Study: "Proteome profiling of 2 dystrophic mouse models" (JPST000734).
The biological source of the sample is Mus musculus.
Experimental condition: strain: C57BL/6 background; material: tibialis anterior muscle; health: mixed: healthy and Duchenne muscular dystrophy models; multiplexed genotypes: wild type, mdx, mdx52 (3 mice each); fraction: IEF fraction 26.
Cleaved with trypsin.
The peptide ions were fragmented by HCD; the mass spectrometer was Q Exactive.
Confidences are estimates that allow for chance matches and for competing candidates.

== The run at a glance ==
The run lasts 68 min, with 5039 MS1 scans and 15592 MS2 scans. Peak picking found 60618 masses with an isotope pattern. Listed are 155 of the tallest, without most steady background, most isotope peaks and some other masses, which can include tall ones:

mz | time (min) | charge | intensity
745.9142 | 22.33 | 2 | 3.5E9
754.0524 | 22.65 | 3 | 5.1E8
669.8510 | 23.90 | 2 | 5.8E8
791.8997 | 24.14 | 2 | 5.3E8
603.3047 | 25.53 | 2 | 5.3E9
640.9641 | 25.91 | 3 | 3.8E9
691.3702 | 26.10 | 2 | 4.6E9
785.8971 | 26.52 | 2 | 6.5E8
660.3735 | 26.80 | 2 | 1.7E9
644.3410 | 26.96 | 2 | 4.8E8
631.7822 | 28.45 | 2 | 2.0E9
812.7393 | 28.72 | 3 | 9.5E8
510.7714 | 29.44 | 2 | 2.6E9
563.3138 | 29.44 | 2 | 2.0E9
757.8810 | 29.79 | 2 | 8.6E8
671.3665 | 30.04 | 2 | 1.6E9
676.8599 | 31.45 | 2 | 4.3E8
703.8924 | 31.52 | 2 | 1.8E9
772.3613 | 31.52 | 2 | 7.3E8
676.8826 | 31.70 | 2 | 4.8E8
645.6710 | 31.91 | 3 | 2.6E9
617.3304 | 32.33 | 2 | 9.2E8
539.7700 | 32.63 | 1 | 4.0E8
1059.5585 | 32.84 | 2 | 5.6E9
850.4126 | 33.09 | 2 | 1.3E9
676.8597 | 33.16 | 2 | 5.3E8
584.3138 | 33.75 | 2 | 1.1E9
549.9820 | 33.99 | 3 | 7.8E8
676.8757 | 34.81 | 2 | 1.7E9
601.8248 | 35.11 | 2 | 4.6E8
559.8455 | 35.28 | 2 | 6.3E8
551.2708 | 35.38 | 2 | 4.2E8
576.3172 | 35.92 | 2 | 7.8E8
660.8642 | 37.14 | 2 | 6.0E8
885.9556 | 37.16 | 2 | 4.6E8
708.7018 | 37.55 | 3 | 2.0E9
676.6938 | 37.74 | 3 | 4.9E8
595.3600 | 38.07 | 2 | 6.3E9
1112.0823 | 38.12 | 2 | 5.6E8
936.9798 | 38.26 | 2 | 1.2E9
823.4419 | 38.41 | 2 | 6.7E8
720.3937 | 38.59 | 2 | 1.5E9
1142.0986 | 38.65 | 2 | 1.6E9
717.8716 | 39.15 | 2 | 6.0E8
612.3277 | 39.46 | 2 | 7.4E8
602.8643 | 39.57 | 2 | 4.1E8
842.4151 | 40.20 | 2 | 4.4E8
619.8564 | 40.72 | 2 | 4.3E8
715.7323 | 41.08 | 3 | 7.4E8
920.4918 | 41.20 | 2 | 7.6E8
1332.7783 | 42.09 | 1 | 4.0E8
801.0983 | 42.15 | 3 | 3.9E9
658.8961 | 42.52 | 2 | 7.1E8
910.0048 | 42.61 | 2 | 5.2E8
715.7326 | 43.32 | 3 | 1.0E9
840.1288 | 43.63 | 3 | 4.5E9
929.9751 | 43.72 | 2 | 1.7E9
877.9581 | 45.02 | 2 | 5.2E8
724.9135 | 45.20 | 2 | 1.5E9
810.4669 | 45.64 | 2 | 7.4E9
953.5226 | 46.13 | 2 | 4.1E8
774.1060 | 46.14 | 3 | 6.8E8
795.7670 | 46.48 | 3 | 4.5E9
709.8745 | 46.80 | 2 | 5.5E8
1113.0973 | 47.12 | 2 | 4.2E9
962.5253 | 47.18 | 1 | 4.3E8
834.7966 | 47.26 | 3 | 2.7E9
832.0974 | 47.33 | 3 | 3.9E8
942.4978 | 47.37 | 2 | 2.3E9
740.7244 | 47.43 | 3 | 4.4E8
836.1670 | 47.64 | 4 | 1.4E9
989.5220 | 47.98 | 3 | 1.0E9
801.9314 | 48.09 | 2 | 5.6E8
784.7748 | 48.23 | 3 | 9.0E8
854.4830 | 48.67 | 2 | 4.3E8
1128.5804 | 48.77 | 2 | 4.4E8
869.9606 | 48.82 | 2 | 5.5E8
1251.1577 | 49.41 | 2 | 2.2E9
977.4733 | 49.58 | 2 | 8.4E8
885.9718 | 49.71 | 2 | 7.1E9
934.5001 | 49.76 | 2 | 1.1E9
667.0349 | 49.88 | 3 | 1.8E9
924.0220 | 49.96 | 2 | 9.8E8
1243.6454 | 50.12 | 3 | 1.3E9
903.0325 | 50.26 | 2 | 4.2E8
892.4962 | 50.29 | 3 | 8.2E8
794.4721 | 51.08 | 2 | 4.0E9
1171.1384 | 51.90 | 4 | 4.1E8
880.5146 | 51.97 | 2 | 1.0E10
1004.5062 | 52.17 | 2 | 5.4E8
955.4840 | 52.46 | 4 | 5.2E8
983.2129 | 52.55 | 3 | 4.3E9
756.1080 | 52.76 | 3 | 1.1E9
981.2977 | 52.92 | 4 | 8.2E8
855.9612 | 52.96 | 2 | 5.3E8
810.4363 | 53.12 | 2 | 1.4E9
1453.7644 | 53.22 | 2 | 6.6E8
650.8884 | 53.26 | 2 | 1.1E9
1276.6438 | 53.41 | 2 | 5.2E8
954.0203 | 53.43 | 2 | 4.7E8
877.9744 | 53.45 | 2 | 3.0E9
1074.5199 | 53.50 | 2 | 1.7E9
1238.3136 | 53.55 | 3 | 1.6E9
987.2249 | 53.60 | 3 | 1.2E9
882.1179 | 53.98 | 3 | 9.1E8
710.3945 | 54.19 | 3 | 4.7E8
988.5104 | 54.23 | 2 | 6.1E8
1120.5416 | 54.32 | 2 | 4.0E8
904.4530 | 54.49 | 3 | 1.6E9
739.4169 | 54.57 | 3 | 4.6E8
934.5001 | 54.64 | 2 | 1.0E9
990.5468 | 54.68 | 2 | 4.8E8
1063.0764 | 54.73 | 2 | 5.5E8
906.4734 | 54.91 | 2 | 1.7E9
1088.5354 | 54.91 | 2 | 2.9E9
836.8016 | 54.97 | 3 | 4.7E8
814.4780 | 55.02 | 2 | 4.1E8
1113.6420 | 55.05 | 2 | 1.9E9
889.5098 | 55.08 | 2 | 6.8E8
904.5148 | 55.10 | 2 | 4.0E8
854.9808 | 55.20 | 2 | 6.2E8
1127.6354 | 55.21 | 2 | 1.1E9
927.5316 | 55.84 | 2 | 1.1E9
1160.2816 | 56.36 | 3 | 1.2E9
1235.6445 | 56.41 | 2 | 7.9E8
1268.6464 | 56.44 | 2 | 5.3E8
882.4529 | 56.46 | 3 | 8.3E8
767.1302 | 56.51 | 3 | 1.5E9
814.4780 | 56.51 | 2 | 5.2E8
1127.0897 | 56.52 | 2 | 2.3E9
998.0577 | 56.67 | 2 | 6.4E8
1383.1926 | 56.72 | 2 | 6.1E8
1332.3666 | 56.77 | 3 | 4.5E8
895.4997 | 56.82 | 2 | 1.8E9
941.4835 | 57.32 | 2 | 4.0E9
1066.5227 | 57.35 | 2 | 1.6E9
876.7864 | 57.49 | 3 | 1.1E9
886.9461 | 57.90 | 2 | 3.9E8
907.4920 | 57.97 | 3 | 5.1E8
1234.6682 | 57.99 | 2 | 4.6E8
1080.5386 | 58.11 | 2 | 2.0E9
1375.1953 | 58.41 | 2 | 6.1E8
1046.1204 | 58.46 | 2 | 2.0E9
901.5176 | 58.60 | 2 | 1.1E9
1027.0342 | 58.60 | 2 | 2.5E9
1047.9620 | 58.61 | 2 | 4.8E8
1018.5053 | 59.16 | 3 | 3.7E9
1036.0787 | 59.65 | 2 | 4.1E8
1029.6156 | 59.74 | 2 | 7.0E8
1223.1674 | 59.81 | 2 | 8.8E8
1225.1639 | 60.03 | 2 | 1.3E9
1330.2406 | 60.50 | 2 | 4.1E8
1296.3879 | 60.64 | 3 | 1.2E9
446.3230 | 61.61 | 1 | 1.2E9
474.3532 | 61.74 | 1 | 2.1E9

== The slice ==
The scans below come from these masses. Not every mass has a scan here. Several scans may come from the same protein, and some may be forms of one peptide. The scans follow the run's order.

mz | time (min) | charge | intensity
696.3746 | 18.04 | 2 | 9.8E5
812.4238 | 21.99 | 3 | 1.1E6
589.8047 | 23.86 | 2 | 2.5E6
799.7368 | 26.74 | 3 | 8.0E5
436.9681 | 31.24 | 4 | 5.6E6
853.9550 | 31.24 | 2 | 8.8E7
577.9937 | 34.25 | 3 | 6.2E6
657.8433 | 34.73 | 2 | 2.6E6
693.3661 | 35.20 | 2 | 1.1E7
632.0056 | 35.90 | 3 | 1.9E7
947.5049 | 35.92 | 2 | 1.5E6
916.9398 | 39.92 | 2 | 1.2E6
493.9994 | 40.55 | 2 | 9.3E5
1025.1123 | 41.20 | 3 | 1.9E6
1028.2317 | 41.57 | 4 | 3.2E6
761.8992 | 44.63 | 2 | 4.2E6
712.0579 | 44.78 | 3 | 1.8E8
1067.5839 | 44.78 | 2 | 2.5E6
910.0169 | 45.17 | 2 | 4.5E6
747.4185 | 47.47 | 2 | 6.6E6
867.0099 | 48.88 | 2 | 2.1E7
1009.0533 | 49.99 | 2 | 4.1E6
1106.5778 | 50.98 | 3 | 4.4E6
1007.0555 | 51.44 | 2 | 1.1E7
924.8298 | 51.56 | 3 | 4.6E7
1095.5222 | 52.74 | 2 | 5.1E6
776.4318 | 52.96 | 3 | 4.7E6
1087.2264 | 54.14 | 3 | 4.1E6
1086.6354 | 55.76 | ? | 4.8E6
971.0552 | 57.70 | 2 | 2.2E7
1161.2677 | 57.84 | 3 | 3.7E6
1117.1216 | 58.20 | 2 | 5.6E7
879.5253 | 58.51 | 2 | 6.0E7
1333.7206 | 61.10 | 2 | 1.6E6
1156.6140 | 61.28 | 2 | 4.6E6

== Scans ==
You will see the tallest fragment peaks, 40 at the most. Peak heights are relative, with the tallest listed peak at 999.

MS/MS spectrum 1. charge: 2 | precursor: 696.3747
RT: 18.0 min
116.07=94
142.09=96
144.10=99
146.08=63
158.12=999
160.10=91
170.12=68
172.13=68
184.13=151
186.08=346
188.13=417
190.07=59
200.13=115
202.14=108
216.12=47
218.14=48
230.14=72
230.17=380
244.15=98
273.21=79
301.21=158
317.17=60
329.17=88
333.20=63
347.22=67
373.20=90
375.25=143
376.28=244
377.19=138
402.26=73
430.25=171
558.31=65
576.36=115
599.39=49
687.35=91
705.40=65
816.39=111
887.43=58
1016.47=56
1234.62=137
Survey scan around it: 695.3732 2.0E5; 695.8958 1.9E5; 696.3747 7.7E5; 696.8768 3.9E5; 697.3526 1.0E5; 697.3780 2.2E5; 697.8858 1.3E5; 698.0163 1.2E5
Top candidate: [TMT6plex]-AEQEEAEK[TMT6plex]
Probability: 0.99
Competing matches: nothing close
Annotation: [(230.17, "tag ion"), (273.21, "a1"), (301.21, "b1"), (376.28, "y1"), (402.26, "a2"), (430.25, "b2"), (558.31, "b3"), (576.36, "y3"), (687.35, "b4"), (705.40, "y4"), (816.39, "b5"), (887.43, "b6"), (1016.47, "b7")]

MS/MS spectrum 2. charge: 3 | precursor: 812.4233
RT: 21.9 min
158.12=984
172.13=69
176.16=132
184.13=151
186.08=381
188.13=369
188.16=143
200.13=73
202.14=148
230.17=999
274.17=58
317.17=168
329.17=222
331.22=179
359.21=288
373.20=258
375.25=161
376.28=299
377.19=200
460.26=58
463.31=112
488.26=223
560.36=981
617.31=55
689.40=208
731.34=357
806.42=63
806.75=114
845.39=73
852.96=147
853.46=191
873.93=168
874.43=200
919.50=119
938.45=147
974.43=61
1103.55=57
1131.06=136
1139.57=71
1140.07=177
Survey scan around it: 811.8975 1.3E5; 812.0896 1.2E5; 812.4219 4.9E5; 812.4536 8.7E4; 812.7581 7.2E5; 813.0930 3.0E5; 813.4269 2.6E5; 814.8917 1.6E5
Top candidate: [TMT6plex]-EEQDNEANK[TMT6plex]TEEPSK[TMT6plex]
Probability: 0.99
Competing matches: nothing close
Annotation: [(230.17, "tag ion"), (331.22, "a1"), (359.21, "b1"), (376.28, "y1"), (460.26, "a2"), (463.31, "y2"), (488.26, "b2"), (560.36, "y3"), (689.40, "y4"), (731.34, "b4"), (806.42, "precursor-H2O^3"), (806.75, "precursor-NH3^3"), (845.39, "b5"), (852.96, "y11^2"), (853.46, "y11^2+i"), (873.93, "b11^2"), (874.43, "b11^2+i"), (919.50, "y6"), (938.45, "b12^2"), (974.43, "b6")]

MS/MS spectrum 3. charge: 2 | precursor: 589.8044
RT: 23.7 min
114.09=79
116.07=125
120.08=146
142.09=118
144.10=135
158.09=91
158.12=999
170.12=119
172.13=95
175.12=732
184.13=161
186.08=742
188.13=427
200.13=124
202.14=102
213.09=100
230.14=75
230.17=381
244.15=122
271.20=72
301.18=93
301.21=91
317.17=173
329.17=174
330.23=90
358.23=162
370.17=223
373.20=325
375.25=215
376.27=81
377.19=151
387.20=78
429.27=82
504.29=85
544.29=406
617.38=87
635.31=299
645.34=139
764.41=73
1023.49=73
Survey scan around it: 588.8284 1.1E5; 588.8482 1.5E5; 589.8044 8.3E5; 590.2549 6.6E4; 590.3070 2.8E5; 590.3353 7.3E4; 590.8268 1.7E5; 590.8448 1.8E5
Top candidate: [TMT6plex]-QADTFPDR
Probability: 0.98
Competing matches: nothing close
Annotation: [(120.08, "immonium F"), (158.09, "y1-NH3"), (175.12, "y1"), (230.17, "tag ion"), (330.23, "a1"), (358.23, "b1"), (370.17, "y3-NH3"), (387.20, "y3"), (429.27, "b2"), (544.29, "b3"), (635.31, "y5"), (645.34, "b4")]

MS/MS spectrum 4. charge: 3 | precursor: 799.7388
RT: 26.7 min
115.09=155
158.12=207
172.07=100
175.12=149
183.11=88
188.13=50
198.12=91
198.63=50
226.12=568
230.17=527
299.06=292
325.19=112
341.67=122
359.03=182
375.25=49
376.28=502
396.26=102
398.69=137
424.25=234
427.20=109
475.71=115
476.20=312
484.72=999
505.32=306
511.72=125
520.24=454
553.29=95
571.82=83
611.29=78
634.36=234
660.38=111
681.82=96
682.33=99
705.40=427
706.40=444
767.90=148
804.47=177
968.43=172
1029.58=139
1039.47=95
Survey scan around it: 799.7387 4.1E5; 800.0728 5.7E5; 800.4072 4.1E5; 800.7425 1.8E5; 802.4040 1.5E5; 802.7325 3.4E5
Top candidate: [TMT6plex]-GHEENGDAVTEPQVAEEK[TMT6plex]
Probability: 0.99
Competing matches: nothing close
Annotation: [(172.07, "int NG"), (198.12, "int PQ-CO"), (226.12, "int PQ"), (230.17, "tag ion"), (325.19, "int PQV"), (341.67, "b4^2"), (376.28, "y1"), (396.26, "a2"), (398.69, "b5^2"), (424.25, "b2"), (427.20, "b6^2"), (475.71, "b7-H2O^2"), (476.20, "b7-NH3^2"), (484.72, "b7^2"), (505.32, "y2"), (511.72, "b8-NH3^2"), (520.24, "b8^2"), (553.29, "b3"), (611.29, "b10-H2O^2"), (634.36, "y3"), (682.33, "b4"), (705.40, "y4"), (804.47, "y5"), (968.43, "b7"), (1029.58, "y7"), (1039.47, "b8")]

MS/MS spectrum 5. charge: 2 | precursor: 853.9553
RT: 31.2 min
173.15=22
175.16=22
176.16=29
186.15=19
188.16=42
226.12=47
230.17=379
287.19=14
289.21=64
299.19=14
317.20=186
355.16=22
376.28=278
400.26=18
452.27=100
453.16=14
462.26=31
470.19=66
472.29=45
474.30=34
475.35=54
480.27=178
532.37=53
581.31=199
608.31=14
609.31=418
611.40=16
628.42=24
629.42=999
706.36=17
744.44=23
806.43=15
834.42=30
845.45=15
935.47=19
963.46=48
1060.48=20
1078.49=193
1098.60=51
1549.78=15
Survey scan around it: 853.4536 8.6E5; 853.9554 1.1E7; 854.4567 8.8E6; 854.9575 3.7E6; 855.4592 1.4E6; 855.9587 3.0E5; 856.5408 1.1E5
Top candidate: [TMT6plex]-SYEPQEDPGVK[TMT6plex]
Probability: 0.99
Competing matches: nothing close
Annotation: [(226.12, "int PQ"), (230.17, "tag ion"), (289.21, "a1"), (317.20, "b1"), (355.16, "int EPQ"), (376.28, "y1"), (452.27, "a2"), (462.26, "b2-H2O"), (470.19, "int PQED"), (475.35, "y2"), (480.27, "b2"), (532.37, "y3"), (581.31, "a3"), (609.31, "b3"), (611.40, "y4-H2O"), (629.42, "y4"), (706.36, "b4"), (744.44, "y5"), (806.43, "a5"), (834.42, "b5"), (935.47, "a6"), (963.46, "b6"), (1060.48, "b7-H2O"), (1078.49, "b7"), (1098.60, "y8")]

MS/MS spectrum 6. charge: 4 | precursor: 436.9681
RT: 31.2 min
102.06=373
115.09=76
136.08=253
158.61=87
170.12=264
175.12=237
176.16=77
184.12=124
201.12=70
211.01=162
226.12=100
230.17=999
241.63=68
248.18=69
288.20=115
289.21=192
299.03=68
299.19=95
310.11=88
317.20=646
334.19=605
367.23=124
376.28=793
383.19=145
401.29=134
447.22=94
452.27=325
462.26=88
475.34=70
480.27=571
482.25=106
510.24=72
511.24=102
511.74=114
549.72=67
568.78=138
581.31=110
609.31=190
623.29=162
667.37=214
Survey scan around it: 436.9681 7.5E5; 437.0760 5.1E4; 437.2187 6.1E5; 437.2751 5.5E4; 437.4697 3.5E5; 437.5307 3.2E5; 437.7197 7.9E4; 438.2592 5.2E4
Top candidate: no confident match

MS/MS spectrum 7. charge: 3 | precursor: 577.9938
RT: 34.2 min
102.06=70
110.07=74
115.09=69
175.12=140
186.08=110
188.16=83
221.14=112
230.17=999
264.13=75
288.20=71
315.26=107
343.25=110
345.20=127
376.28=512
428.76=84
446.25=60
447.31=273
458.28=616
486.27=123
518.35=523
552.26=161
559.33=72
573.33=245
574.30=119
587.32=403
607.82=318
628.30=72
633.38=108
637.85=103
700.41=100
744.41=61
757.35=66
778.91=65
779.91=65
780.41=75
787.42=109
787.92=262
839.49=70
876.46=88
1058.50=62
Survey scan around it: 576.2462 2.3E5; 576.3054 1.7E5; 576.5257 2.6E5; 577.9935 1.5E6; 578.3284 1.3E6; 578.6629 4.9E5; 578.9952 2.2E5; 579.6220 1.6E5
Top candidate: [TMT6plex]-LDELRDQDAAK[TMT6plex]
Probability: 0.99
Competing matches: nothing close
Annotation: [(102.06, "immonium E"), (230.17, "tag ion"), (315.26, "a1"), (343.25, "b1"), (376.28, "y1"), (428.76, "b5^2"), (447.31, "y2"), (458.28, "b2"), (486.27, "b6^2"), (518.35, "y3"), (559.33, "a3"), (573.33, "y8^2"), (587.32, "b3"), (607.82, "b8^2"), (633.38, "y4"), (637.85, "y9^2"), (700.41, "b4"), (744.41, "y5-NH3"), (839.49, "b5-NH3"), (876.46, "y6")]

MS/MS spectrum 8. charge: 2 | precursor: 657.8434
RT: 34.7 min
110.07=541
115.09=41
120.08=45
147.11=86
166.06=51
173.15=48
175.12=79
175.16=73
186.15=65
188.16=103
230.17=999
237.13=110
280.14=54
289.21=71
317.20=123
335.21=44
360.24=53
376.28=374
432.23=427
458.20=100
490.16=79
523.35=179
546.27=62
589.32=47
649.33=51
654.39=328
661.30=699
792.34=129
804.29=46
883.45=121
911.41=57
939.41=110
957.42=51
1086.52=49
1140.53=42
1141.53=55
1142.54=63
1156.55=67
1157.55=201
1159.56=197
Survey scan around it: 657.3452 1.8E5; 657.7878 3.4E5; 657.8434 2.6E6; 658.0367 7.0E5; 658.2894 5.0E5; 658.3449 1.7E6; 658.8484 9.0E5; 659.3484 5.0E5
Top candidate: [TMT6plex]-SDNDMFK[TMT6plex]
Probability: 0.99
Competing matches: nothing close
Annotation: [(120.08, "immonium F"), (230.17, "tag ion"), (289.21, "a1"), (317.20, "b1"), (376.28, "y1"), (432.23, "b2"), (523.35, "y2"), (546.27, "b3"), (649.33, "precursor-NH3^2"), (654.39, "y3"), (661.30, "b4"), (792.34, "b5"), (883.45, "y5"), (911.41, "a6"), (939.41, "b6")]

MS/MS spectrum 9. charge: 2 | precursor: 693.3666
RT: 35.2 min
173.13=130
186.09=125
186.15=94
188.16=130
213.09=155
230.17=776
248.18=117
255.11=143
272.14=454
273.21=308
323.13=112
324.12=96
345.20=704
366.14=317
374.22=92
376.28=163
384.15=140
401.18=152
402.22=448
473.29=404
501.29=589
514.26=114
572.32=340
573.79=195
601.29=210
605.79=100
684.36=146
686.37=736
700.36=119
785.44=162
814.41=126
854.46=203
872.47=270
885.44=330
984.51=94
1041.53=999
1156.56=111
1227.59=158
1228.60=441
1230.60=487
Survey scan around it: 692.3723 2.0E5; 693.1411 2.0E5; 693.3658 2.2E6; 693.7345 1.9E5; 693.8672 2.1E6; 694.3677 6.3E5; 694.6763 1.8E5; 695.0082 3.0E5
Top candidate: [TMT6plex]-DGVANVSIED[Dehydrated]R
Probability: 0.85
Competing matches: another sequence or form (confidence 0.15)
Annotation: [(186.09, "int AN"), (230.17, "tag ion"), (255.11, "y2-NH3"), (272.14, "y2"), (345.20, "b1"), (374.22, "a2"), (384.15, "y3-NH3"), (401.18, "y3"), (402.22, "b2"), (473.29, "a3"), (501.29, "b3"), (514.26, "y4"), (572.32, "b4"), (601.29, "y5"), (684.36, "precursor-H2O^2"), (686.37, "b5"), (700.36, "y6"), (785.44, "b6"), (814.41, "y7"), (854.46, "b7-H2O"), (872.47, "b7"), (885.44, "y8"), (984.51, "y9"), (1041.53, "y10")]

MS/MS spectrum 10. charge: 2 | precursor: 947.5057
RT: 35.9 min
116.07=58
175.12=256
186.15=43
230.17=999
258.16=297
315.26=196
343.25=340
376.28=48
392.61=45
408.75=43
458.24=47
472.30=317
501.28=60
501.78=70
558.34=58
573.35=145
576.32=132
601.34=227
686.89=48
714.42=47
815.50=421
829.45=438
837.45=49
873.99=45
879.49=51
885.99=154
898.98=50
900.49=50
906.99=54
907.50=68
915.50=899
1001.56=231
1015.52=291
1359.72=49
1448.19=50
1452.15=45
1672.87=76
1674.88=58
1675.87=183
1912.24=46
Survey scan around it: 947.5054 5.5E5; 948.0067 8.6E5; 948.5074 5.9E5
Top candidate: [TMT6plex]-LEELDADK[TMT6plex]AEM[Oxidation]R
Probability: 0.99
Competing matches: nothing close
Annotation: [(175.12, "y1"), (230.17, "tag ion"), (258.16, "y2-CH4SO"), (315.26, "a1"), (343.25, "b1"), (458.24, "y4-CH4SO"), (472.30, "b2"), (558.34, "int K[TMT6plex]AE"), (573.35, "a3"), (601.34, "b3"), (686.89, "b8^2"), (714.42, "b4"), (815.50, "y5-CH4SO"), (829.45, "b5"), (879.49, "y5"), (900.49, "b6"), (915.50, "precursor-CH4SO^2"), (1001.56, "y7-CH4SO"), (1015.52, "b7")]

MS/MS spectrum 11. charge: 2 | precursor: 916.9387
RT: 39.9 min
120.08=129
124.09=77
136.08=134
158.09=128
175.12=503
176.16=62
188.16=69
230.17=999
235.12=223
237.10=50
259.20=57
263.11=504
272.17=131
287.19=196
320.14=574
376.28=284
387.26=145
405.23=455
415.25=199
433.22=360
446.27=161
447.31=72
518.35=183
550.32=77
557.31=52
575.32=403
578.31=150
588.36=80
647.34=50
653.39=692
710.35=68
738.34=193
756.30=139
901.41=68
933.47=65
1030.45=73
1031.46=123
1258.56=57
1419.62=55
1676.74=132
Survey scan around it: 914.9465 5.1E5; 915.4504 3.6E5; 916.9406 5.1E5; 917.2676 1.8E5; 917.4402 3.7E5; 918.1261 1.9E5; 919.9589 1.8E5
Top candidate: [TMT6plex]-GQYC[Carbamidomethyl]YELDETAVR
Probability: 0.99
Competing matches: nothing close
Annotation: [(136.08, "immonium Y"), (158.09, "y1-NH3"), (175.12, "y1"), (230.17, "tag ion"), (259.20, "a1"), (287.19, "b1"), (387.26, "a2"), (415.25, "b2"), (446.27, "y4"), (550.32, "a3"), (557.31, "y5-H2O"), (575.32, "y5"), (578.31, "b3"), (710.35, "a4"), (738.34, "b4"), (901.41, "b5"), (1030.45, "b6"), (1258.56, "b8")]

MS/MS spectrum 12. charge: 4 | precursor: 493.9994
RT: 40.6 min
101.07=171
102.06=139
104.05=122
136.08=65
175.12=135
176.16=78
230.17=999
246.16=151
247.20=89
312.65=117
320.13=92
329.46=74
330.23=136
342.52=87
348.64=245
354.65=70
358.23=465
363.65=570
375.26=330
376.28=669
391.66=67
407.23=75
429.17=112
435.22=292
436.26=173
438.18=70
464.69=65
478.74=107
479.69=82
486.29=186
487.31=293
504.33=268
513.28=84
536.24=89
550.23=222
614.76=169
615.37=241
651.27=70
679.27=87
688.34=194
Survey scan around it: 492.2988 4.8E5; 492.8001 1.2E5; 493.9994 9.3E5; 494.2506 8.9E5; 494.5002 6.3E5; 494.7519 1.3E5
Top candidate: [TMT6plex]-QQSDMELEIQQK[TMT6plex], carrying a calcium ion in place of two protons (+37.947 Da) at an undetermined site
Probability: 0.90
Competing matches: nothing close
Annotation: [(101.07, "immonium Q"), (102.06, "immonium E"), (104.05, "immonium M"), (230.17, "tag ion"), (330.23, "a1"), (358.23, "b1"), (376.28, "y1"), (486.29, "b2"), (487.31, "y2-NH3"), (504.33, "y2"), (513.28, "y6^2"), (615.37, "y3-NH3"), (688.34, "b4")]

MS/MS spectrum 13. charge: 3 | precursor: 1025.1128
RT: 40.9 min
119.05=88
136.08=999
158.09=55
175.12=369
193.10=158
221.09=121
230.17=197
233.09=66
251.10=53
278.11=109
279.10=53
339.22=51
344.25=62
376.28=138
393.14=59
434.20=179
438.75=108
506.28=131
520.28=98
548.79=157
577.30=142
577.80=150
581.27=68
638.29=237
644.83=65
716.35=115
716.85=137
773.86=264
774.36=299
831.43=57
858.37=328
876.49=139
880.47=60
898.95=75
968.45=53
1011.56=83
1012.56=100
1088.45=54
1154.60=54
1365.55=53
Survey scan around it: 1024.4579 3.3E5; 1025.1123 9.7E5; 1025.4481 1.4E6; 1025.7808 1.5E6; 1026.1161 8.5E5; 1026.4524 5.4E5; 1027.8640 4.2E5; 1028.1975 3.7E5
Top candidate: not identified

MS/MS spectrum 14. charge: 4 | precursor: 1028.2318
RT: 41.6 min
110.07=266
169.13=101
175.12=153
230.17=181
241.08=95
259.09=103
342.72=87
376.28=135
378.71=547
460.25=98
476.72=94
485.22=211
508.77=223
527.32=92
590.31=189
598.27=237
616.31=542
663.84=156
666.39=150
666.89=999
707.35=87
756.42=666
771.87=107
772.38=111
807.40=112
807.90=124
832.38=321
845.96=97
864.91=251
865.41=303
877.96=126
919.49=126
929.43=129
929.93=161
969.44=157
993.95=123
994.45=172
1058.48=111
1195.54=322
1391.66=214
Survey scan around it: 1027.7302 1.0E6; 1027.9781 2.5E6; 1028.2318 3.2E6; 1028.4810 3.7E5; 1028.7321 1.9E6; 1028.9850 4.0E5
Top candidate: [TMT6plex]-RSAPDYPYFSEADEEEAGSSVVTPVPEHSEPSQER as its M+2 isotope
Probability: 0.99
Competing matches: nothing close
Annotation: [(110.07, "immonium H"), (175.12, "y1"), (230.17, "tag ion"), (241.08, "int EE-H2O"), (259.09, "int EE"), (378.71, "b5^2"), (460.25, "b6^2"), (485.22, "y8^2"), (508.77, "b7^2"), (527.32, "b3-NH3"), (590.31, "b8^2"), (598.27, "y10^2"), (616.31, "y5"), (663.84, "b9^2"), (707.35, "b10^2"), (756.42, "b5"), (771.87, "b11^2"), (772.38, "b11^2+i"), (807.40, "b12^2"), (807.90, "b12^2+i"), (832.38, "y7"), (864.91, "b13^2"), (865.41, "b13^2+i"), (919.49, "b6"), (929.43, "b14^2"), (929.93, "b14^2+i"), (969.44, "y8"), (993.95, "b15^2"), (994.45, "b15^2+i"), (1058.48, "b16^2"), (1195.54, "y10"), (1391.66, "y12")]

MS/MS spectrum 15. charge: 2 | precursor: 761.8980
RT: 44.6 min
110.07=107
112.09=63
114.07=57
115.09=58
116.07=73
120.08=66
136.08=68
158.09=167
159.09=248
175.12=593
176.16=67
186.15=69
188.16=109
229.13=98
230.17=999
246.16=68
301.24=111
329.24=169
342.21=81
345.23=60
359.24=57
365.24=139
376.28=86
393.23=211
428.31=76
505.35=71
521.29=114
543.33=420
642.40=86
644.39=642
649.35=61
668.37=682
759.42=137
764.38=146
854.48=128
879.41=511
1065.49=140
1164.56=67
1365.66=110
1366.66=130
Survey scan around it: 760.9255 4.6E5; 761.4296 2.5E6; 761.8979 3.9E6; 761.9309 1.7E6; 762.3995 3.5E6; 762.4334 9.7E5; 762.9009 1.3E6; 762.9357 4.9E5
Top candidate: [TMT6plex]-YQQDDWVLAR
Probability: 0.99
Competing matches: nothing close
Annotation: [(112.09, "immonium R-NH3"), (136.08, "immonium Y"), (158.09, "y1-NH3"), (159.09, "immonium W"), (175.12, "y1"), (229.13, "y2-NH3"), (230.17, "tag ion"), (246.16, "y2"), (342.21, "y3-NH3"), (359.24, "y3"), (365.24, "a1"), (393.23, "b1"), (521.29, "b2"), (644.39, "y5"), (649.35, "b3"), (759.42, "y6"), (764.38, "b4"), (879.41, "b5"), (1065.49, "b6"), (1164.56, "b7")]

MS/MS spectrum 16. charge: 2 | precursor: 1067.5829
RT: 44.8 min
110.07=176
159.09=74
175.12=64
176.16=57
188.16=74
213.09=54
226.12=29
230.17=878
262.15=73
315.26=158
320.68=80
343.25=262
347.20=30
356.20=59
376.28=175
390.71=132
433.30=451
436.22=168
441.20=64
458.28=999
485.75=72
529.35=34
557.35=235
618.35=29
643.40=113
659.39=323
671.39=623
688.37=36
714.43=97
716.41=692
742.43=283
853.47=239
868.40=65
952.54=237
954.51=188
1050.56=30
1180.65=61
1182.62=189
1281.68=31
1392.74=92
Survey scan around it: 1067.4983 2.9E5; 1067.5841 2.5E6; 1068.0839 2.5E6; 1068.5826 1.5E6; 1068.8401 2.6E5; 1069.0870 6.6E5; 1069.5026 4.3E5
Top candidate: [TMT6plex]-LDVNAPDIDVHGPEGK[TMT6plex]
Probability: 0.99
Competing matches: nothing close
Annotation: [(110.07, "immonium H"), (213.09, "int PD"), (230.17, "tag ion"), (315.26, "a1"), (343.25, "b1"), (376.28, "y1"), (433.30, "y2"), (441.20, "int PDID"), (458.28, "b2"), (529.35, "a3"), (557.35, "b3"), (643.40, "a4"), (659.39, "y4"), (671.39, "b4"), (714.43, "a5"), (716.41, "y5"), (742.43, "b5"), (853.47, "y6"), (952.54, "y7"), (954.51, "b7"), (1180.65, "y9"), (1182.62, "b9"), (1281.68, "b10"), (1392.74, "y11")]

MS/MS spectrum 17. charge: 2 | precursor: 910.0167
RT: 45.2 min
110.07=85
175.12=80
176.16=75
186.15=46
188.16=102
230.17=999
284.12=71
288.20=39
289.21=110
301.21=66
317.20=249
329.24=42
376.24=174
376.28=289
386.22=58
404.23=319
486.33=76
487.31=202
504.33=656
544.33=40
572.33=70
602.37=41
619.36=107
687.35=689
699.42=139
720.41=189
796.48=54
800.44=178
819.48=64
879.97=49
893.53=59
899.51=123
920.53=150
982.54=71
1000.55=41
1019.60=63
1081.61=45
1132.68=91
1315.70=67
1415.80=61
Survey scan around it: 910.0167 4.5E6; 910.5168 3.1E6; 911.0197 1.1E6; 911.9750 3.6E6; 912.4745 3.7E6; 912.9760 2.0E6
Top candidate: [TMT6plex]-SSPADLVTVTDQK[TMT6plex]
Probability: 0.99
Competing matches: nothing close
Annotation: [(230.17, "tag ion"), (284.12, "int PAD"), (289.21, "a1"), (317.20, "b1"), (376.24, "a2"), (376.28, "y1"), (386.22, "b2-H2O"), (404.23, "b2"), (486.33, "y2-H2O"), (487.31, "y2-NH3"), (504.33, "y2"), (544.33, "a4"), (572.33, "b4"), (619.36, "y3"), (687.35, "b5"), (720.41, "y4"), (800.44, "b6"), (819.48, "y5"), (899.51, "b7"), (920.53, "y6"), (982.54, "b8-H2O"), (1000.55, "b8"), (1019.60, "y7"), (1081.61, "b9-H2O"), (1132.68, "y8"), (1315.70, "b11"), (1415.80, "y11")]

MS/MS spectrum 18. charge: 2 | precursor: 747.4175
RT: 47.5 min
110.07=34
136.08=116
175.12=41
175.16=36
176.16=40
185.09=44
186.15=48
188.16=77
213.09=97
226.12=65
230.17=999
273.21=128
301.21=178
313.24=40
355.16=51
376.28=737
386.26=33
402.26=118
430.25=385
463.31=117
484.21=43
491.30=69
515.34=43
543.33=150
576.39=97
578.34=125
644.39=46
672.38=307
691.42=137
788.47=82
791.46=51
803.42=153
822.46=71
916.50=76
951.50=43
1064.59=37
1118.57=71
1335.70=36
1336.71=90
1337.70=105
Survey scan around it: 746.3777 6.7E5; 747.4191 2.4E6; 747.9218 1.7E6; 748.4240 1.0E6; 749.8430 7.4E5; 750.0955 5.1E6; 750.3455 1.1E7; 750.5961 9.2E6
Top candidate: [TMT6plex]-AELEMLSDK[TMT6plex]
Probability: 0.99
Competing matches: nothing close
Annotation: [(230.17, "tag ion"), (273.21, "a1"), (301.21, "b1"), (376.28, "y1"), (402.26, "a2"), (430.25, "b2"), (491.30, "y2"), (515.34, "a3"), (543.33, "b3"), (578.34, "y3"), (644.39, "a4"), (672.38, "b4"), (691.42, "y4"), (803.42, "b5"), (822.46, "y5"), (916.50, "b6"), (951.50, "y6"), (1064.59, "y7"), (1118.57, "b8")]

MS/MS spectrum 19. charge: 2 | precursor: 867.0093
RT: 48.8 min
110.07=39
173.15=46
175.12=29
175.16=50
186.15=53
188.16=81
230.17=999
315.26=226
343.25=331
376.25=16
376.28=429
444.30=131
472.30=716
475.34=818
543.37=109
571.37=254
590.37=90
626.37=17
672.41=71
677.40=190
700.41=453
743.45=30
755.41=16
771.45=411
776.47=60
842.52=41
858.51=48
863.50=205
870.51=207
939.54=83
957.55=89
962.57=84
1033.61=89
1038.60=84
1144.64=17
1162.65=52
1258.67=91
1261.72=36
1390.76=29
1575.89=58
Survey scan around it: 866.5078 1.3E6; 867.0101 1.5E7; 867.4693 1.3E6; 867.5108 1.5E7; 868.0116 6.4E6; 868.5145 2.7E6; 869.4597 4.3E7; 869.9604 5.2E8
Top candidate: [TMT6plex]-LEVEAVSVSDVK[TMT6plex]
Probability: 0.99
Competing matches: nothing close
Annotation: [(230.17, "tag ion"), (315.26, "a1"), (343.25, "b1"), (376.28, "y1"), (444.30, "a2"), (472.30, "b2"), (475.34, "y2"), (543.37, "a3"), (571.37, "b3"), (590.37, "y3"), (672.41, "a4"), (677.40, "y4"), (700.41, "b4"), (743.45, "a5"), (771.45, "b5"), (776.47, "y5"), (842.52, "a6"), (863.50, "y6"), (870.51, "b6"), (939.54, "b7-H2O"), (957.55, "b7"), (962.57, "y7"), (1033.61, "y8"), (1038.60, "b8-H2O"), (1144.64, "y9-H2O"), (1162.65, "y9"), (1258.67, "b10"), (1261.72, "y10"), (1390.76, "y11")]

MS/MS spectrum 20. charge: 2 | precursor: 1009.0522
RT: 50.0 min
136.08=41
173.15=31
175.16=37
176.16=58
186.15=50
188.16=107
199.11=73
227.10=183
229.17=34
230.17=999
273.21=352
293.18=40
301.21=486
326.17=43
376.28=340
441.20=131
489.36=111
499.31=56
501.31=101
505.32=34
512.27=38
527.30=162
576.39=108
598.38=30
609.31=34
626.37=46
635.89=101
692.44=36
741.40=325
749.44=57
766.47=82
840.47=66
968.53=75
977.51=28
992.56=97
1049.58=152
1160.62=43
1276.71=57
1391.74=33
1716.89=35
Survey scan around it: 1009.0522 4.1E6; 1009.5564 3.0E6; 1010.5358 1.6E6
Top candidate: [TMT6plex]-APEVDVQGPEW[Trp->Kynurenin]SLK[TMT6plex]
Probability: 0.90
Competing matches: nothing close
Annotation: [(199.11, "int PE-CO"), (227.10, "int PE"), (230.17, "tag ion"), (273.21, "a1"), (301.21, "b1"), (326.17, "int PEV"), (376.28, "y1"), (441.20, "int PEVD"), (489.36, "y2"), (499.31, "a3"), (527.30, "b3"), (576.39, "y3"), (598.38, "a4"), (626.37, "b4"), (741.40, "b5"), (749.44, "y4-NH3"), (766.47, "y4"), (840.47, "b6"), (968.53, "b7"), (992.56, "y6"), (1049.58, "y7"), (1160.62, "y8-NH3"), (1276.71, "y9"), (1391.74, "y10"), (1716.89, "y13")]

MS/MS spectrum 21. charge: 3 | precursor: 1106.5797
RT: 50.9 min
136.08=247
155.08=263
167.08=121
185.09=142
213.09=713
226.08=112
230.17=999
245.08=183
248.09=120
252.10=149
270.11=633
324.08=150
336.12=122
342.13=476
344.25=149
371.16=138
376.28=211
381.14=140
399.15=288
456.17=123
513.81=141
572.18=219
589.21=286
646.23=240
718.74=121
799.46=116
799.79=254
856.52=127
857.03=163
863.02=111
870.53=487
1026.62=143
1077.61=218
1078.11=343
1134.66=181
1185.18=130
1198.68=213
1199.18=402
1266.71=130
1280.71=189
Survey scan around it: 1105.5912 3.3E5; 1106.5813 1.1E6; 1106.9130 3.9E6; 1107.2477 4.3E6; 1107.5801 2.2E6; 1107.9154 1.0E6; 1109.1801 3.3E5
Top candidate: [TMT6plex]-RTPSLLEQEVK[TMT6plex]PSTELEYLGPDEND
Probability: 0.90
Competing matches: nothing close
Annotation: [(136.08, "immonium Y"), (230.17, "tag ion"), (248.09, "y2"), (270.11, "int GPD"), (342.13, "int PDE"), (399.15, "int GPDE"), (456.17, "int PDEN"), (513.81, "b7^2"), (572.18, "y5-NH3"), (589.21, "y5"), (646.23, "y6"), (870.53, "b11^2"), (1026.62, "b7"), (1077.61, "b15^2"), (1078.11, "b15^2+i"), (1198.68, "b17^2"), (1199.18, "b17^2+i")]

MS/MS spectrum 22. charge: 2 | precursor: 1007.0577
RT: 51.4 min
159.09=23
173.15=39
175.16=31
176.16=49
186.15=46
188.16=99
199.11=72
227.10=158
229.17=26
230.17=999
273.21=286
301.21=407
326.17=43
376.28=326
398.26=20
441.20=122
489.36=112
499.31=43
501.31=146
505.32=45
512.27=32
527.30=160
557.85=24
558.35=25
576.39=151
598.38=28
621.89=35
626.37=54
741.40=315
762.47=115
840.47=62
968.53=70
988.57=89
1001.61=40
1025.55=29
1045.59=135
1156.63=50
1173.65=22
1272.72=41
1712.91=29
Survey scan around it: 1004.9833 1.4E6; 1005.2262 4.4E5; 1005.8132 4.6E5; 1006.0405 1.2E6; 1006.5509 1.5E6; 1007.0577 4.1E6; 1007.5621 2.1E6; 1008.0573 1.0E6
Relative to scan 20, the neutral mass is about 3.99 Da lighter. Recurring here: scan 20's b3, b4, b5, b6, b7, y1, y2 and y3. Moved by the same mass: scan 20's y4 to 762.47, y6 to 988.57, y7 to 1045.59, y9 to 1272.72, y13 to 1712.91.
Top candidate: [TMT6plex]-APEVDVQGPEWSLK[TMT6plex]
Probability: 0.99
Competing matches: nothing close
Annotation: [(159.09, "immonium W"), (199.11, "int PE-CO"), (227.10, "int PE"), (230.17, "tag ion"), (273.21, "a1"), (301.21, "b1"), (326.17, "int PEV"), (376.28, "y1"), (398.26, "b2"), (441.20, "int PEVD"), (489.36, "y2"), (499.31, "a3"), (527.30, "b3"), (576.39, "y3"), (598.38, "a4"), (626.37, "b4"), (741.40, "b5"), (762.47, "y4"), (840.47, "b6"), (968.53, "b7"), (988.57, "y6"), (1025.55, "b8"), (1045.59, "y7"), (1156.63, "y8-NH3"), (1173.65, "y8"), (1272.72, "y9"), (1712.91, "y13")]

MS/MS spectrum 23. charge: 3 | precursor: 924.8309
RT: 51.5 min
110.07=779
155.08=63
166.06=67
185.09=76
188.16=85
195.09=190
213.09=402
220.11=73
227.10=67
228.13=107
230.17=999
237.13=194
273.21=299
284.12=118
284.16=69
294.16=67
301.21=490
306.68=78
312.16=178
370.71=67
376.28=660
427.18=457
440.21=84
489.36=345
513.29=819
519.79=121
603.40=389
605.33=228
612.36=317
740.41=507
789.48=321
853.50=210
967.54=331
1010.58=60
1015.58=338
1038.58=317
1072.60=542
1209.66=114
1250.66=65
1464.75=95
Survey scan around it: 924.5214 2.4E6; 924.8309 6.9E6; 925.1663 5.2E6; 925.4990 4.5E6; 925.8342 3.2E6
Top candidate: [TMT6plex]-APDVQLNAPDVDVHGPEWNLK[TMT6plex]
Probability: 0.99
Competing matches: nothing close
Annotation: [(110.07, "immonium H"), (155.08, "int GP"), (185.09, "int PD-CO"), (195.09, "int HG"), (213.09, "int PD"), (227.10, "int PE"), (228.13, "int VQ"), (230.17, "tag ion"), (237.13, "int VH"), (273.21, "a1"), (284.12, "int APD"), (294.16, "int VHG"), (301.21, "b1"), (312.16, "int PDV"), (376.28, "y1"), (427.18, "int PDVD"), (440.21, "int PDVQ"), (489.36, "y2"), (513.29, "b3"), (603.40, "y3"), (605.33, "y8^2"), (612.36, "b4"), (740.41, "b5"), (789.48, "y4"), (853.50, "b6"), (967.54, "b7"), (1010.58, "a8"), (1015.58, "y6"), (1038.58, "b8"), (1072.60, "y7"), (1209.66, "y8"), (1250.66, "b10"), (1464.75, "b12")]

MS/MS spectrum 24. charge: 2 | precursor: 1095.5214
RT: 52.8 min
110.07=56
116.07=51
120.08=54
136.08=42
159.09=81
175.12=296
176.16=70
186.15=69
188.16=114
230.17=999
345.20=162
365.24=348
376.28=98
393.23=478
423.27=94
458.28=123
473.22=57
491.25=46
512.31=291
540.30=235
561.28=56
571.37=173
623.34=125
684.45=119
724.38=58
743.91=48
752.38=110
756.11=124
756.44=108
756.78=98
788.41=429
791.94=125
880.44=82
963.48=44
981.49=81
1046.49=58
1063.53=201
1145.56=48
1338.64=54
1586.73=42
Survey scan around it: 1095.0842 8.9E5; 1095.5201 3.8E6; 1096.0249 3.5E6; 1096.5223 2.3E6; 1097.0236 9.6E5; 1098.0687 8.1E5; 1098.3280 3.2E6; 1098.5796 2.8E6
Top candidate: [TMT6plex]-YFM[Oxidation]EQTVE[Methyl]DNLAWER
Probability: 0.70
Competing matches: [TMT6plex]-YFM[Oxidation]EQTVED[Methyl]NLAWER (confidence 0.15)
Annotation (best match): [(120.08, "immonium F"), (136.08, "immonium Y"), (159.09, "immonium W"), (175.12, "y1"), (230.17, "tag ion"), (365.24, "a1"), (393.23, "b1"), (473.22, "y3-NH3"), (512.31, "a2"), (540.30, "b2"), (561.28, "y4"), (623.34, "b3-CH4SO"), (752.38, "b4-CH4SO"), (788.41, "y6"), (880.44, "b5-CH4SO"), (981.49, "b6-CH4SO"), (1046.49, "y8"), (1063.53, "precursor-CH4SO^2"), (1145.56, "y9"), (1338.64, "b9-CH4SO")]

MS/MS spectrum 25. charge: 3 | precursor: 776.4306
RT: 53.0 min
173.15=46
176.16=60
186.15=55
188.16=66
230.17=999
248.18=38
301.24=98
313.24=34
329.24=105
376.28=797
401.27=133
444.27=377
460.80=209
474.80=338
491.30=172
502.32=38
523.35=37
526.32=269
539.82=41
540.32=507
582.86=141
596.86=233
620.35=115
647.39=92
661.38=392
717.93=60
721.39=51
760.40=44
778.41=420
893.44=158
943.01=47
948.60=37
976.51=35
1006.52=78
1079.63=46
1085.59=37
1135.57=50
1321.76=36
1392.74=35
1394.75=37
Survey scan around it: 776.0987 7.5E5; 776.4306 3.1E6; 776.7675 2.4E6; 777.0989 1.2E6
Top candidate: [TMT6plex]-VDK[TMT6plex]FMIELDGTEN[Deamidated]K[TMT6plex]
Probability: 0.99
Competing matches: nothing close
Annotation: [(230.17, "tag ion"), (301.24, "a1"), (329.24, "b1"), (376.28, "y1"), (401.27, "b3^2"), (444.27, "b2"), (474.80, "b4^2"), (491.30, "y2"), (540.32, "b5^2"), (596.86, "b6^2"), (620.35, "y3"), (661.38, "b7^2"), (717.93, "b8^2"), (721.39, "y4"), (760.40, "y5-H2O"), (778.41, "y5"), (893.44, "y6"), (948.60, "b4"), (976.51, "b13^2"), (1006.52, "y7"), (1079.63, "b5"), (1135.57, "y8"), (1321.76, "b7")]

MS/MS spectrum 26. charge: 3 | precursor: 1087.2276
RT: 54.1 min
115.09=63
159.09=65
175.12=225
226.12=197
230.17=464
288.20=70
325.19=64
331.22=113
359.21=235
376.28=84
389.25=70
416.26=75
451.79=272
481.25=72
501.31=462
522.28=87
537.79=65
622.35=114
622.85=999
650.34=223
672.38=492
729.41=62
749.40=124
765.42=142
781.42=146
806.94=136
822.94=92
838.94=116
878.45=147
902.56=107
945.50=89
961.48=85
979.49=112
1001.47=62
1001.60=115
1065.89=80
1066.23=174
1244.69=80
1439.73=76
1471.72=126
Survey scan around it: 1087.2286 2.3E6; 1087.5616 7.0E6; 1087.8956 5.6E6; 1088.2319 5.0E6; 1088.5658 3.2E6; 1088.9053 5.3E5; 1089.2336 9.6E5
Top candidate: [TMT6plex]-EYQVETIVDTLC[Carbamidomethyl]TNM[Oxidation]LSDK[TMT6plex]EQLR
Probability: 0.90
Competing matches: nothing close
Annotation: [(175.12, "y1"), (230.17, "tag ion"), (288.20, "y2"), (331.22, "a1"), (359.21, "b1"), (416.26, "y3"), (451.79, "y5^2"), (522.28, "b2"), (622.35, "a3"), (650.34, "b3"), (749.40, "b4"), (781.42, "y11-H2O^2"), (878.45, "b5"), (902.56, "y5"), (961.48, "b6-H2O"), (979.49, "b6"), (1065.89, "precursor-CH4SO^3"), (1066.23, "precursor-CH4SO^3+i")]

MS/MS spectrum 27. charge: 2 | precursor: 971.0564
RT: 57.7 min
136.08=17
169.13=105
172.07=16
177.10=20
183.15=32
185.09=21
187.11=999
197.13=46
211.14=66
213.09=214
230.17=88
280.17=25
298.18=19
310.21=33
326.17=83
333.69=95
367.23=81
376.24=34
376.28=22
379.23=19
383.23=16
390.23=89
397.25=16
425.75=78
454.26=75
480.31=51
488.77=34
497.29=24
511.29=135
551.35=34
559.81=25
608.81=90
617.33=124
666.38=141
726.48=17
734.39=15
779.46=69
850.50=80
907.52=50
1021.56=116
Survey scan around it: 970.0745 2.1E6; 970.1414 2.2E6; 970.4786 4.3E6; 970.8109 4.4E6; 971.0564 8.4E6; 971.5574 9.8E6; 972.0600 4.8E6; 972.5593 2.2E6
Top candidate: [TMT6plex]-HIADLAGNPDLVLPVPA
Probability: 0.99
Competing matches: nothing close
Annotation: [(169.13, "int PV-CO"), (172.07, "int GN"), (183.15, "int LP-CO"), (185.09, "int PD-CO"), (187.11, "y2"), (197.13, "int PV"), (211.14, "int LP"), (213.09, "int PD"), (230.17, "tag ion"), (310.21, "int VLP"), (326.17, "int PDL"), (367.23, "b1"), (383.23, "y4"), (480.31, "b2"), (511.29, "b8^2"), (551.35, "b3"), (559.81, "b9^2"), (608.81, "b10-NH3^2"), (617.33, "b10^2"), (666.38, "b4"), (779.46, "b5"), (850.50, "b6"), (907.52, "b7"), (1021.56, "b8")]

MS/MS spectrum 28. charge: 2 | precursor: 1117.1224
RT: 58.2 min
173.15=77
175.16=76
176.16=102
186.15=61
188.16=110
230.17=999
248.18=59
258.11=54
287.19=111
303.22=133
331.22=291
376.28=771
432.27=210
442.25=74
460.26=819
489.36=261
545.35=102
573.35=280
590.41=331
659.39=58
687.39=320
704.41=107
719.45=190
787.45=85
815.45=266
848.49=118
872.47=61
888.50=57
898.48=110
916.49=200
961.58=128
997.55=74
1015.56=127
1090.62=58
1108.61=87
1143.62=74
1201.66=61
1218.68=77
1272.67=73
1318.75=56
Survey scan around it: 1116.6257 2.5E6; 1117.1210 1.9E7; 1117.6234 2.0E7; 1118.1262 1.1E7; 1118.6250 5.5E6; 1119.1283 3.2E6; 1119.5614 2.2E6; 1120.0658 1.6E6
Top candidate: [TMT6plex]-TELNQTVQELEETLK[TMT6plex]
Probability: 0.99
Competing matches: nothing close
Annotation: [(230.17, "tag ion"), (258.11, "int QE"), (303.22, "a1"), (331.22, "b1"), (376.28, "y1"), (432.27, "a2"), (442.25, "b2-H2O"), (460.26, "b2"), (489.36, "y2"), (545.35, "a3"), (573.35, "b3"), (590.41, "y3"), (659.39, "a4"), (687.39, "b4"), (719.45, "y4"), (787.45, "a5"), (815.45, "b5"), (848.49, "y5"), (888.50, "a6"), (898.48, "b6-H2O"), (916.49, "b6"), (961.58, "y6"), (997.55, "b7-H2O"), (1015.56, "b7"), (1090.62, "y7"), (1108.61, "precursor-NH3^2"), (1143.62, "b8"), (1201.66, "y8-NH3"), (1218.68, "y8"), (1272.67, "b9")]

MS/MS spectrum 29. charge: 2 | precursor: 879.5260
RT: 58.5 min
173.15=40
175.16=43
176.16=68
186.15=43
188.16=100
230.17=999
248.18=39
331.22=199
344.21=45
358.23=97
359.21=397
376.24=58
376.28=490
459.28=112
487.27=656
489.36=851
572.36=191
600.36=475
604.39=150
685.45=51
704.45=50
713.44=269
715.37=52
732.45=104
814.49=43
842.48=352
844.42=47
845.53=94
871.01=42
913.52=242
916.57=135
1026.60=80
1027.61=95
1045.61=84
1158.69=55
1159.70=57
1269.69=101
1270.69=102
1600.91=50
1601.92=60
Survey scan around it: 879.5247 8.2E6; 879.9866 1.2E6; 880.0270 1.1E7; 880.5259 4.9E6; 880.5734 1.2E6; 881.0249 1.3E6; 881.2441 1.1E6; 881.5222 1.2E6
Top candidate: [TMT6plex]-EQLLEALQDLK[TMT6plex]
Probability: 0.99
Competing matches: nothing close
Annotation: [(230.17, "tag ion"), (331.22, "a1"), (359.21, "b1"), (376.28, "y1"), (459.28, "a2"), (487.27, "b2"), (489.36, "y2"), (572.36, "a3"), (600.36, "b3"), (604.39, "y3"), (685.45, "a4"), (713.44, "b4"), (732.45, "y4"), (814.49, "a5"), (842.48, "b5"), (845.53, "y5"), (871.01, "precursor-NH3^2"), (913.52, "b6"), (916.57, "y6"), (1026.60, "b7"), (1027.61, "y7-H2O"), (1045.61, "y7"), (1158.69, "y8"), (1159.70, "y8+i"), (1269.69, "b9"), (1270.69, "b9+i")]

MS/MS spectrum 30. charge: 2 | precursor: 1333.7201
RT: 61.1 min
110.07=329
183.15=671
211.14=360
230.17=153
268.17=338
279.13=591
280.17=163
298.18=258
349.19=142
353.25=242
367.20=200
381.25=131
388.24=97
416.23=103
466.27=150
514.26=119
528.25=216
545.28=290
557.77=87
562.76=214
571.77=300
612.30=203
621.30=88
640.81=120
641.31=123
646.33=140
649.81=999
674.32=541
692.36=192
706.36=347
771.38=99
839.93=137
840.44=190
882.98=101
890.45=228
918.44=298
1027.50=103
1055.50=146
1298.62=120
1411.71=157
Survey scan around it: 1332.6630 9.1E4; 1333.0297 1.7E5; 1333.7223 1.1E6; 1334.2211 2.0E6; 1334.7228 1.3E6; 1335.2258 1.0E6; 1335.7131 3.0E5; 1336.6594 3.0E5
Top candidate: [TMT6plex]-GEEEPFHSVGLPIGLPLSSVIPY
Probability: 0.90
Competing matches: nothing close
Annotation: [(110.07, "immonium H"), (230.17, "tag ion"), (268.17, "int GLP"), (279.13, "y2"), (280.17, "int PLS-H2O"), (298.18, "int PLS"), (381.25, "int GLPI"), (388.24, "a2"), (416.23, "b2"), (545.28, "b3"), (646.33, "a4"), (674.32, "b4"), (706.36, "b11^2"), (771.38, "b5"), (839.93, "b14^2"), (840.44, "b14^2+i"), (890.45, "a6"), (918.44, "b6"), (1027.50, "a7"), (1055.50, "b7"), (1298.62, "b10"), (1411.71, "b11")]

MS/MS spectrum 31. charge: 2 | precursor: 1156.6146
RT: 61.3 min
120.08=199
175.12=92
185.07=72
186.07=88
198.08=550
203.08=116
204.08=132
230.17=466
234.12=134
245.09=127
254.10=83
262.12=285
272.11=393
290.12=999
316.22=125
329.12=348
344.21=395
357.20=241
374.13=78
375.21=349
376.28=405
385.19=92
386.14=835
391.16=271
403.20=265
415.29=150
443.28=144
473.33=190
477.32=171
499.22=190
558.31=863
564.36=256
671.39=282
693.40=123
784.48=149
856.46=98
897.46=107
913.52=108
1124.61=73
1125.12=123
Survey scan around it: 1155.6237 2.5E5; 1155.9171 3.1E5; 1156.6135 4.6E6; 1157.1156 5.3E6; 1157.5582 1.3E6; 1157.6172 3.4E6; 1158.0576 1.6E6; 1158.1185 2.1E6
Top candidate: [TMT6plex]-NVDLIEM[Oxidation]LIEFGGNIYAR
Probability: 0.90
Competing matches: nothing close
Annotation: [(120.08, "immonium F"), (175.12, "y1"), (230.17, "tag ion"), (262.12, "int FGG"), (316.22, "a1"), (344.21, "b1"), (391.16, "int EFGG"), (415.29, "a2"), (443.28, "b2"), (558.31, "b3"), (671.39, "b4"), (784.48, "b5"), (897.46, "y8"), (913.52, "b6"), (1124.61, "precursor-CH4SO^2"), (1125.12, "precursor-CH4SO^2+i")]

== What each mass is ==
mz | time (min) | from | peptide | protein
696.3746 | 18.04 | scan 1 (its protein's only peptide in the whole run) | [TMT6plex]-AEQEEAEK[TMT6plex] | Rrs1 (rests on one peptide)
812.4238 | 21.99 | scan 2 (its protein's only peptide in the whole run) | [TMT6plex]-EEQDNEANK[TMT6plex]TEEPSK[TMT6plex] | Abcg2 (rests on one peptide)
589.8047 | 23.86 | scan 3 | [TMT6plex]-QADTFPDR | Mccc2
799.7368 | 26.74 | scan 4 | [TMT6plex]-GHEENGDAVTEPQVAEEK[TMT6plex] | Abcf2
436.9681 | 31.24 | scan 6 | unknown | -
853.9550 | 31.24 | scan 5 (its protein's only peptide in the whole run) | [TMT6plex]-SYEPQEDPGVK[TMT6plex] | Taldo1 (rests on one peptide)
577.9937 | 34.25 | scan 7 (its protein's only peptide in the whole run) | [TMT6plex]-LDELRDQDAAK[TMT6plex] | Surf6 (rests on one peptide)
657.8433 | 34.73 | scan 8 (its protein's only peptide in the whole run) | [TMT6plex]-SDNDMFK[TMT6plex] | Rabep1 (rests on one peptide)
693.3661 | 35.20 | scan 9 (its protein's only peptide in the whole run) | [TMT6plex]-DGVANVSIED[Dehydrated]R | Sod1 (rests on one peptide)
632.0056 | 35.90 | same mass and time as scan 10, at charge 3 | [TMT6plex]-LEELDADK[TMT6plex]AEM[Oxidation]R | Abcf2
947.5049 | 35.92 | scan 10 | [TMT6plex]-LEELDADK[TMT6plex]AEM[Oxidation]R | Abcf2
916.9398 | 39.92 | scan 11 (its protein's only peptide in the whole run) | [TMT6plex]-GQYC[Carbamidomethyl]YELDETAVR | Vtn (rests on one peptide)
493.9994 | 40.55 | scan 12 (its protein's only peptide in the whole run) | [TMT6plex]-QQSDMELEIQQK[TMT6plex] plus a calcium ion in place of two protons (+37.947 Da), site not determined | Iars2 (rests on one peptide)
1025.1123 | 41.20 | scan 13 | unknown | -
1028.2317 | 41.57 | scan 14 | [TMT6plex]-RSAPDYPYFSEADEEEAGSSVVTPVPEHSEPSQER as its M+2 isotope | a variant or close relative of Cmya5
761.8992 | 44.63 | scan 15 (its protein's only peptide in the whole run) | [TMT6plex]-YQQDDWVLAR | Irgm2 (rests on one peptide)
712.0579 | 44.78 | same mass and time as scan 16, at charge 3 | [TMT6plex]-LDVNAPDIDVHGPEGK[TMT6plex] | Ahnak
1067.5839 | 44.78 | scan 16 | [TMT6plex]-LDVNAPDIDVHGPEGK[TMT6plex] | Ahnak
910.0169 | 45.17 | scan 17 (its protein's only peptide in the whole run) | [TMT6plex]-SSPADLVTVTDQK[TMT6plex] | Impa1 (rests on one peptide)
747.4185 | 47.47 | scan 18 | [TMT6plex]-AELEMLSDK[TMT6plex] | Utrn
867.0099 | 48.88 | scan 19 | [TMT6plex]-LEVEAVSVSDVK[TMT6plex] | Cmya5
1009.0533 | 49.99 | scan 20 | [TMT6plex]-APEVDVQGPEW[Trp->Kynurenin]SLK[TMT6plex] | Ahnak
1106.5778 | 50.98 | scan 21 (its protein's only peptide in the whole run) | [TMT6plex]-RTPSLLEQEVK[TMT6plex]PSTELEYLGPDEND | Slc2a4 (rests on one peptide)
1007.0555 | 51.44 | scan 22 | [TMT6plex]-APEVDVQGPEWSLK[TMT6plex] | Ahnak
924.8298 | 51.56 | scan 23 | [TMT6plex]-APDVQLNAPDVDVHGPEWNLK[TMT6plex] | Ahnak
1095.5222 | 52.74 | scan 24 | [TMT6plex]-YFM[Oxidation]EQTVE[Methyl]DNLAWER (site uncertain) | Myom2
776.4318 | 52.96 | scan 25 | [TMT6plex]-VDK[TMT6plex]FMIELDGTEN[Deamidated]K[TMT6plex] | Eno3
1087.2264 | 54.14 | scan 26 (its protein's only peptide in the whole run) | [TMT6plex]-EYQVETIVDTLC[Carbamidomethyl]TNM[Oxidation]LSDK[TMT6plex]EQLR | Cand1 (rests on one peptide)
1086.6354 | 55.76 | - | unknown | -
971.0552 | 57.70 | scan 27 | [TMT6plex]-HIADLAGNPDLVLPVPA | Eno3
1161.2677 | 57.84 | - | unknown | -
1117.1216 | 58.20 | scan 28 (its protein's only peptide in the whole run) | [TMT6plex]-TELNQTVQELEETLK[TMT6plex] | Homer1 (rests on one peptide)
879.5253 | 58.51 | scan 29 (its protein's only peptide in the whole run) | [TMT6plex]-EQLLEALQDLK[TMT6plex] | Nudt16 (rests on one peptide)
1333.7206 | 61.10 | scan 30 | [TMT6plex]-GEEEPFHSVGLPIGLPLSSVIPY | Myom2
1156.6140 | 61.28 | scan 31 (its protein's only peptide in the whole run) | [TMT6plex]-NVDLIEM[Oxidation]LIEFGGNIYAR | Asb13 (rests on one peptide)

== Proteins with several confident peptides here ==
- Scans 4 and 10: 2 peptides of ATP-binding cassette sub-family F member 2 (Abcf2, Q99LE6). These scans cover residues 26-43 and 201-212 of its 628 residues.
- Scans 14 and 19: 2 peptides of Cardiomyopathy-associated protein 5 (Cmya5, Q70KF4) or of its close relatives.
- Scans 16, 20, 22 and 23: 3 peptides of AHNAK nucleoprotein (Ahnak, E9Q616). These scans cover residues 1111-1124, 2988-3003 and 3181-3201 of its 5656 residues.
- Scans 24 and 30: 2 peptides of Myomesin 2 (Myom2, Q14BI5). These scans cover residues 129-143 and 251-273 of its 1463 residues.
- Scans 25 and 27: 2 peptides of Beta-enolase (Eno3, P21550). These scans cover residues 90-103 and 133-149 of its 434 residues.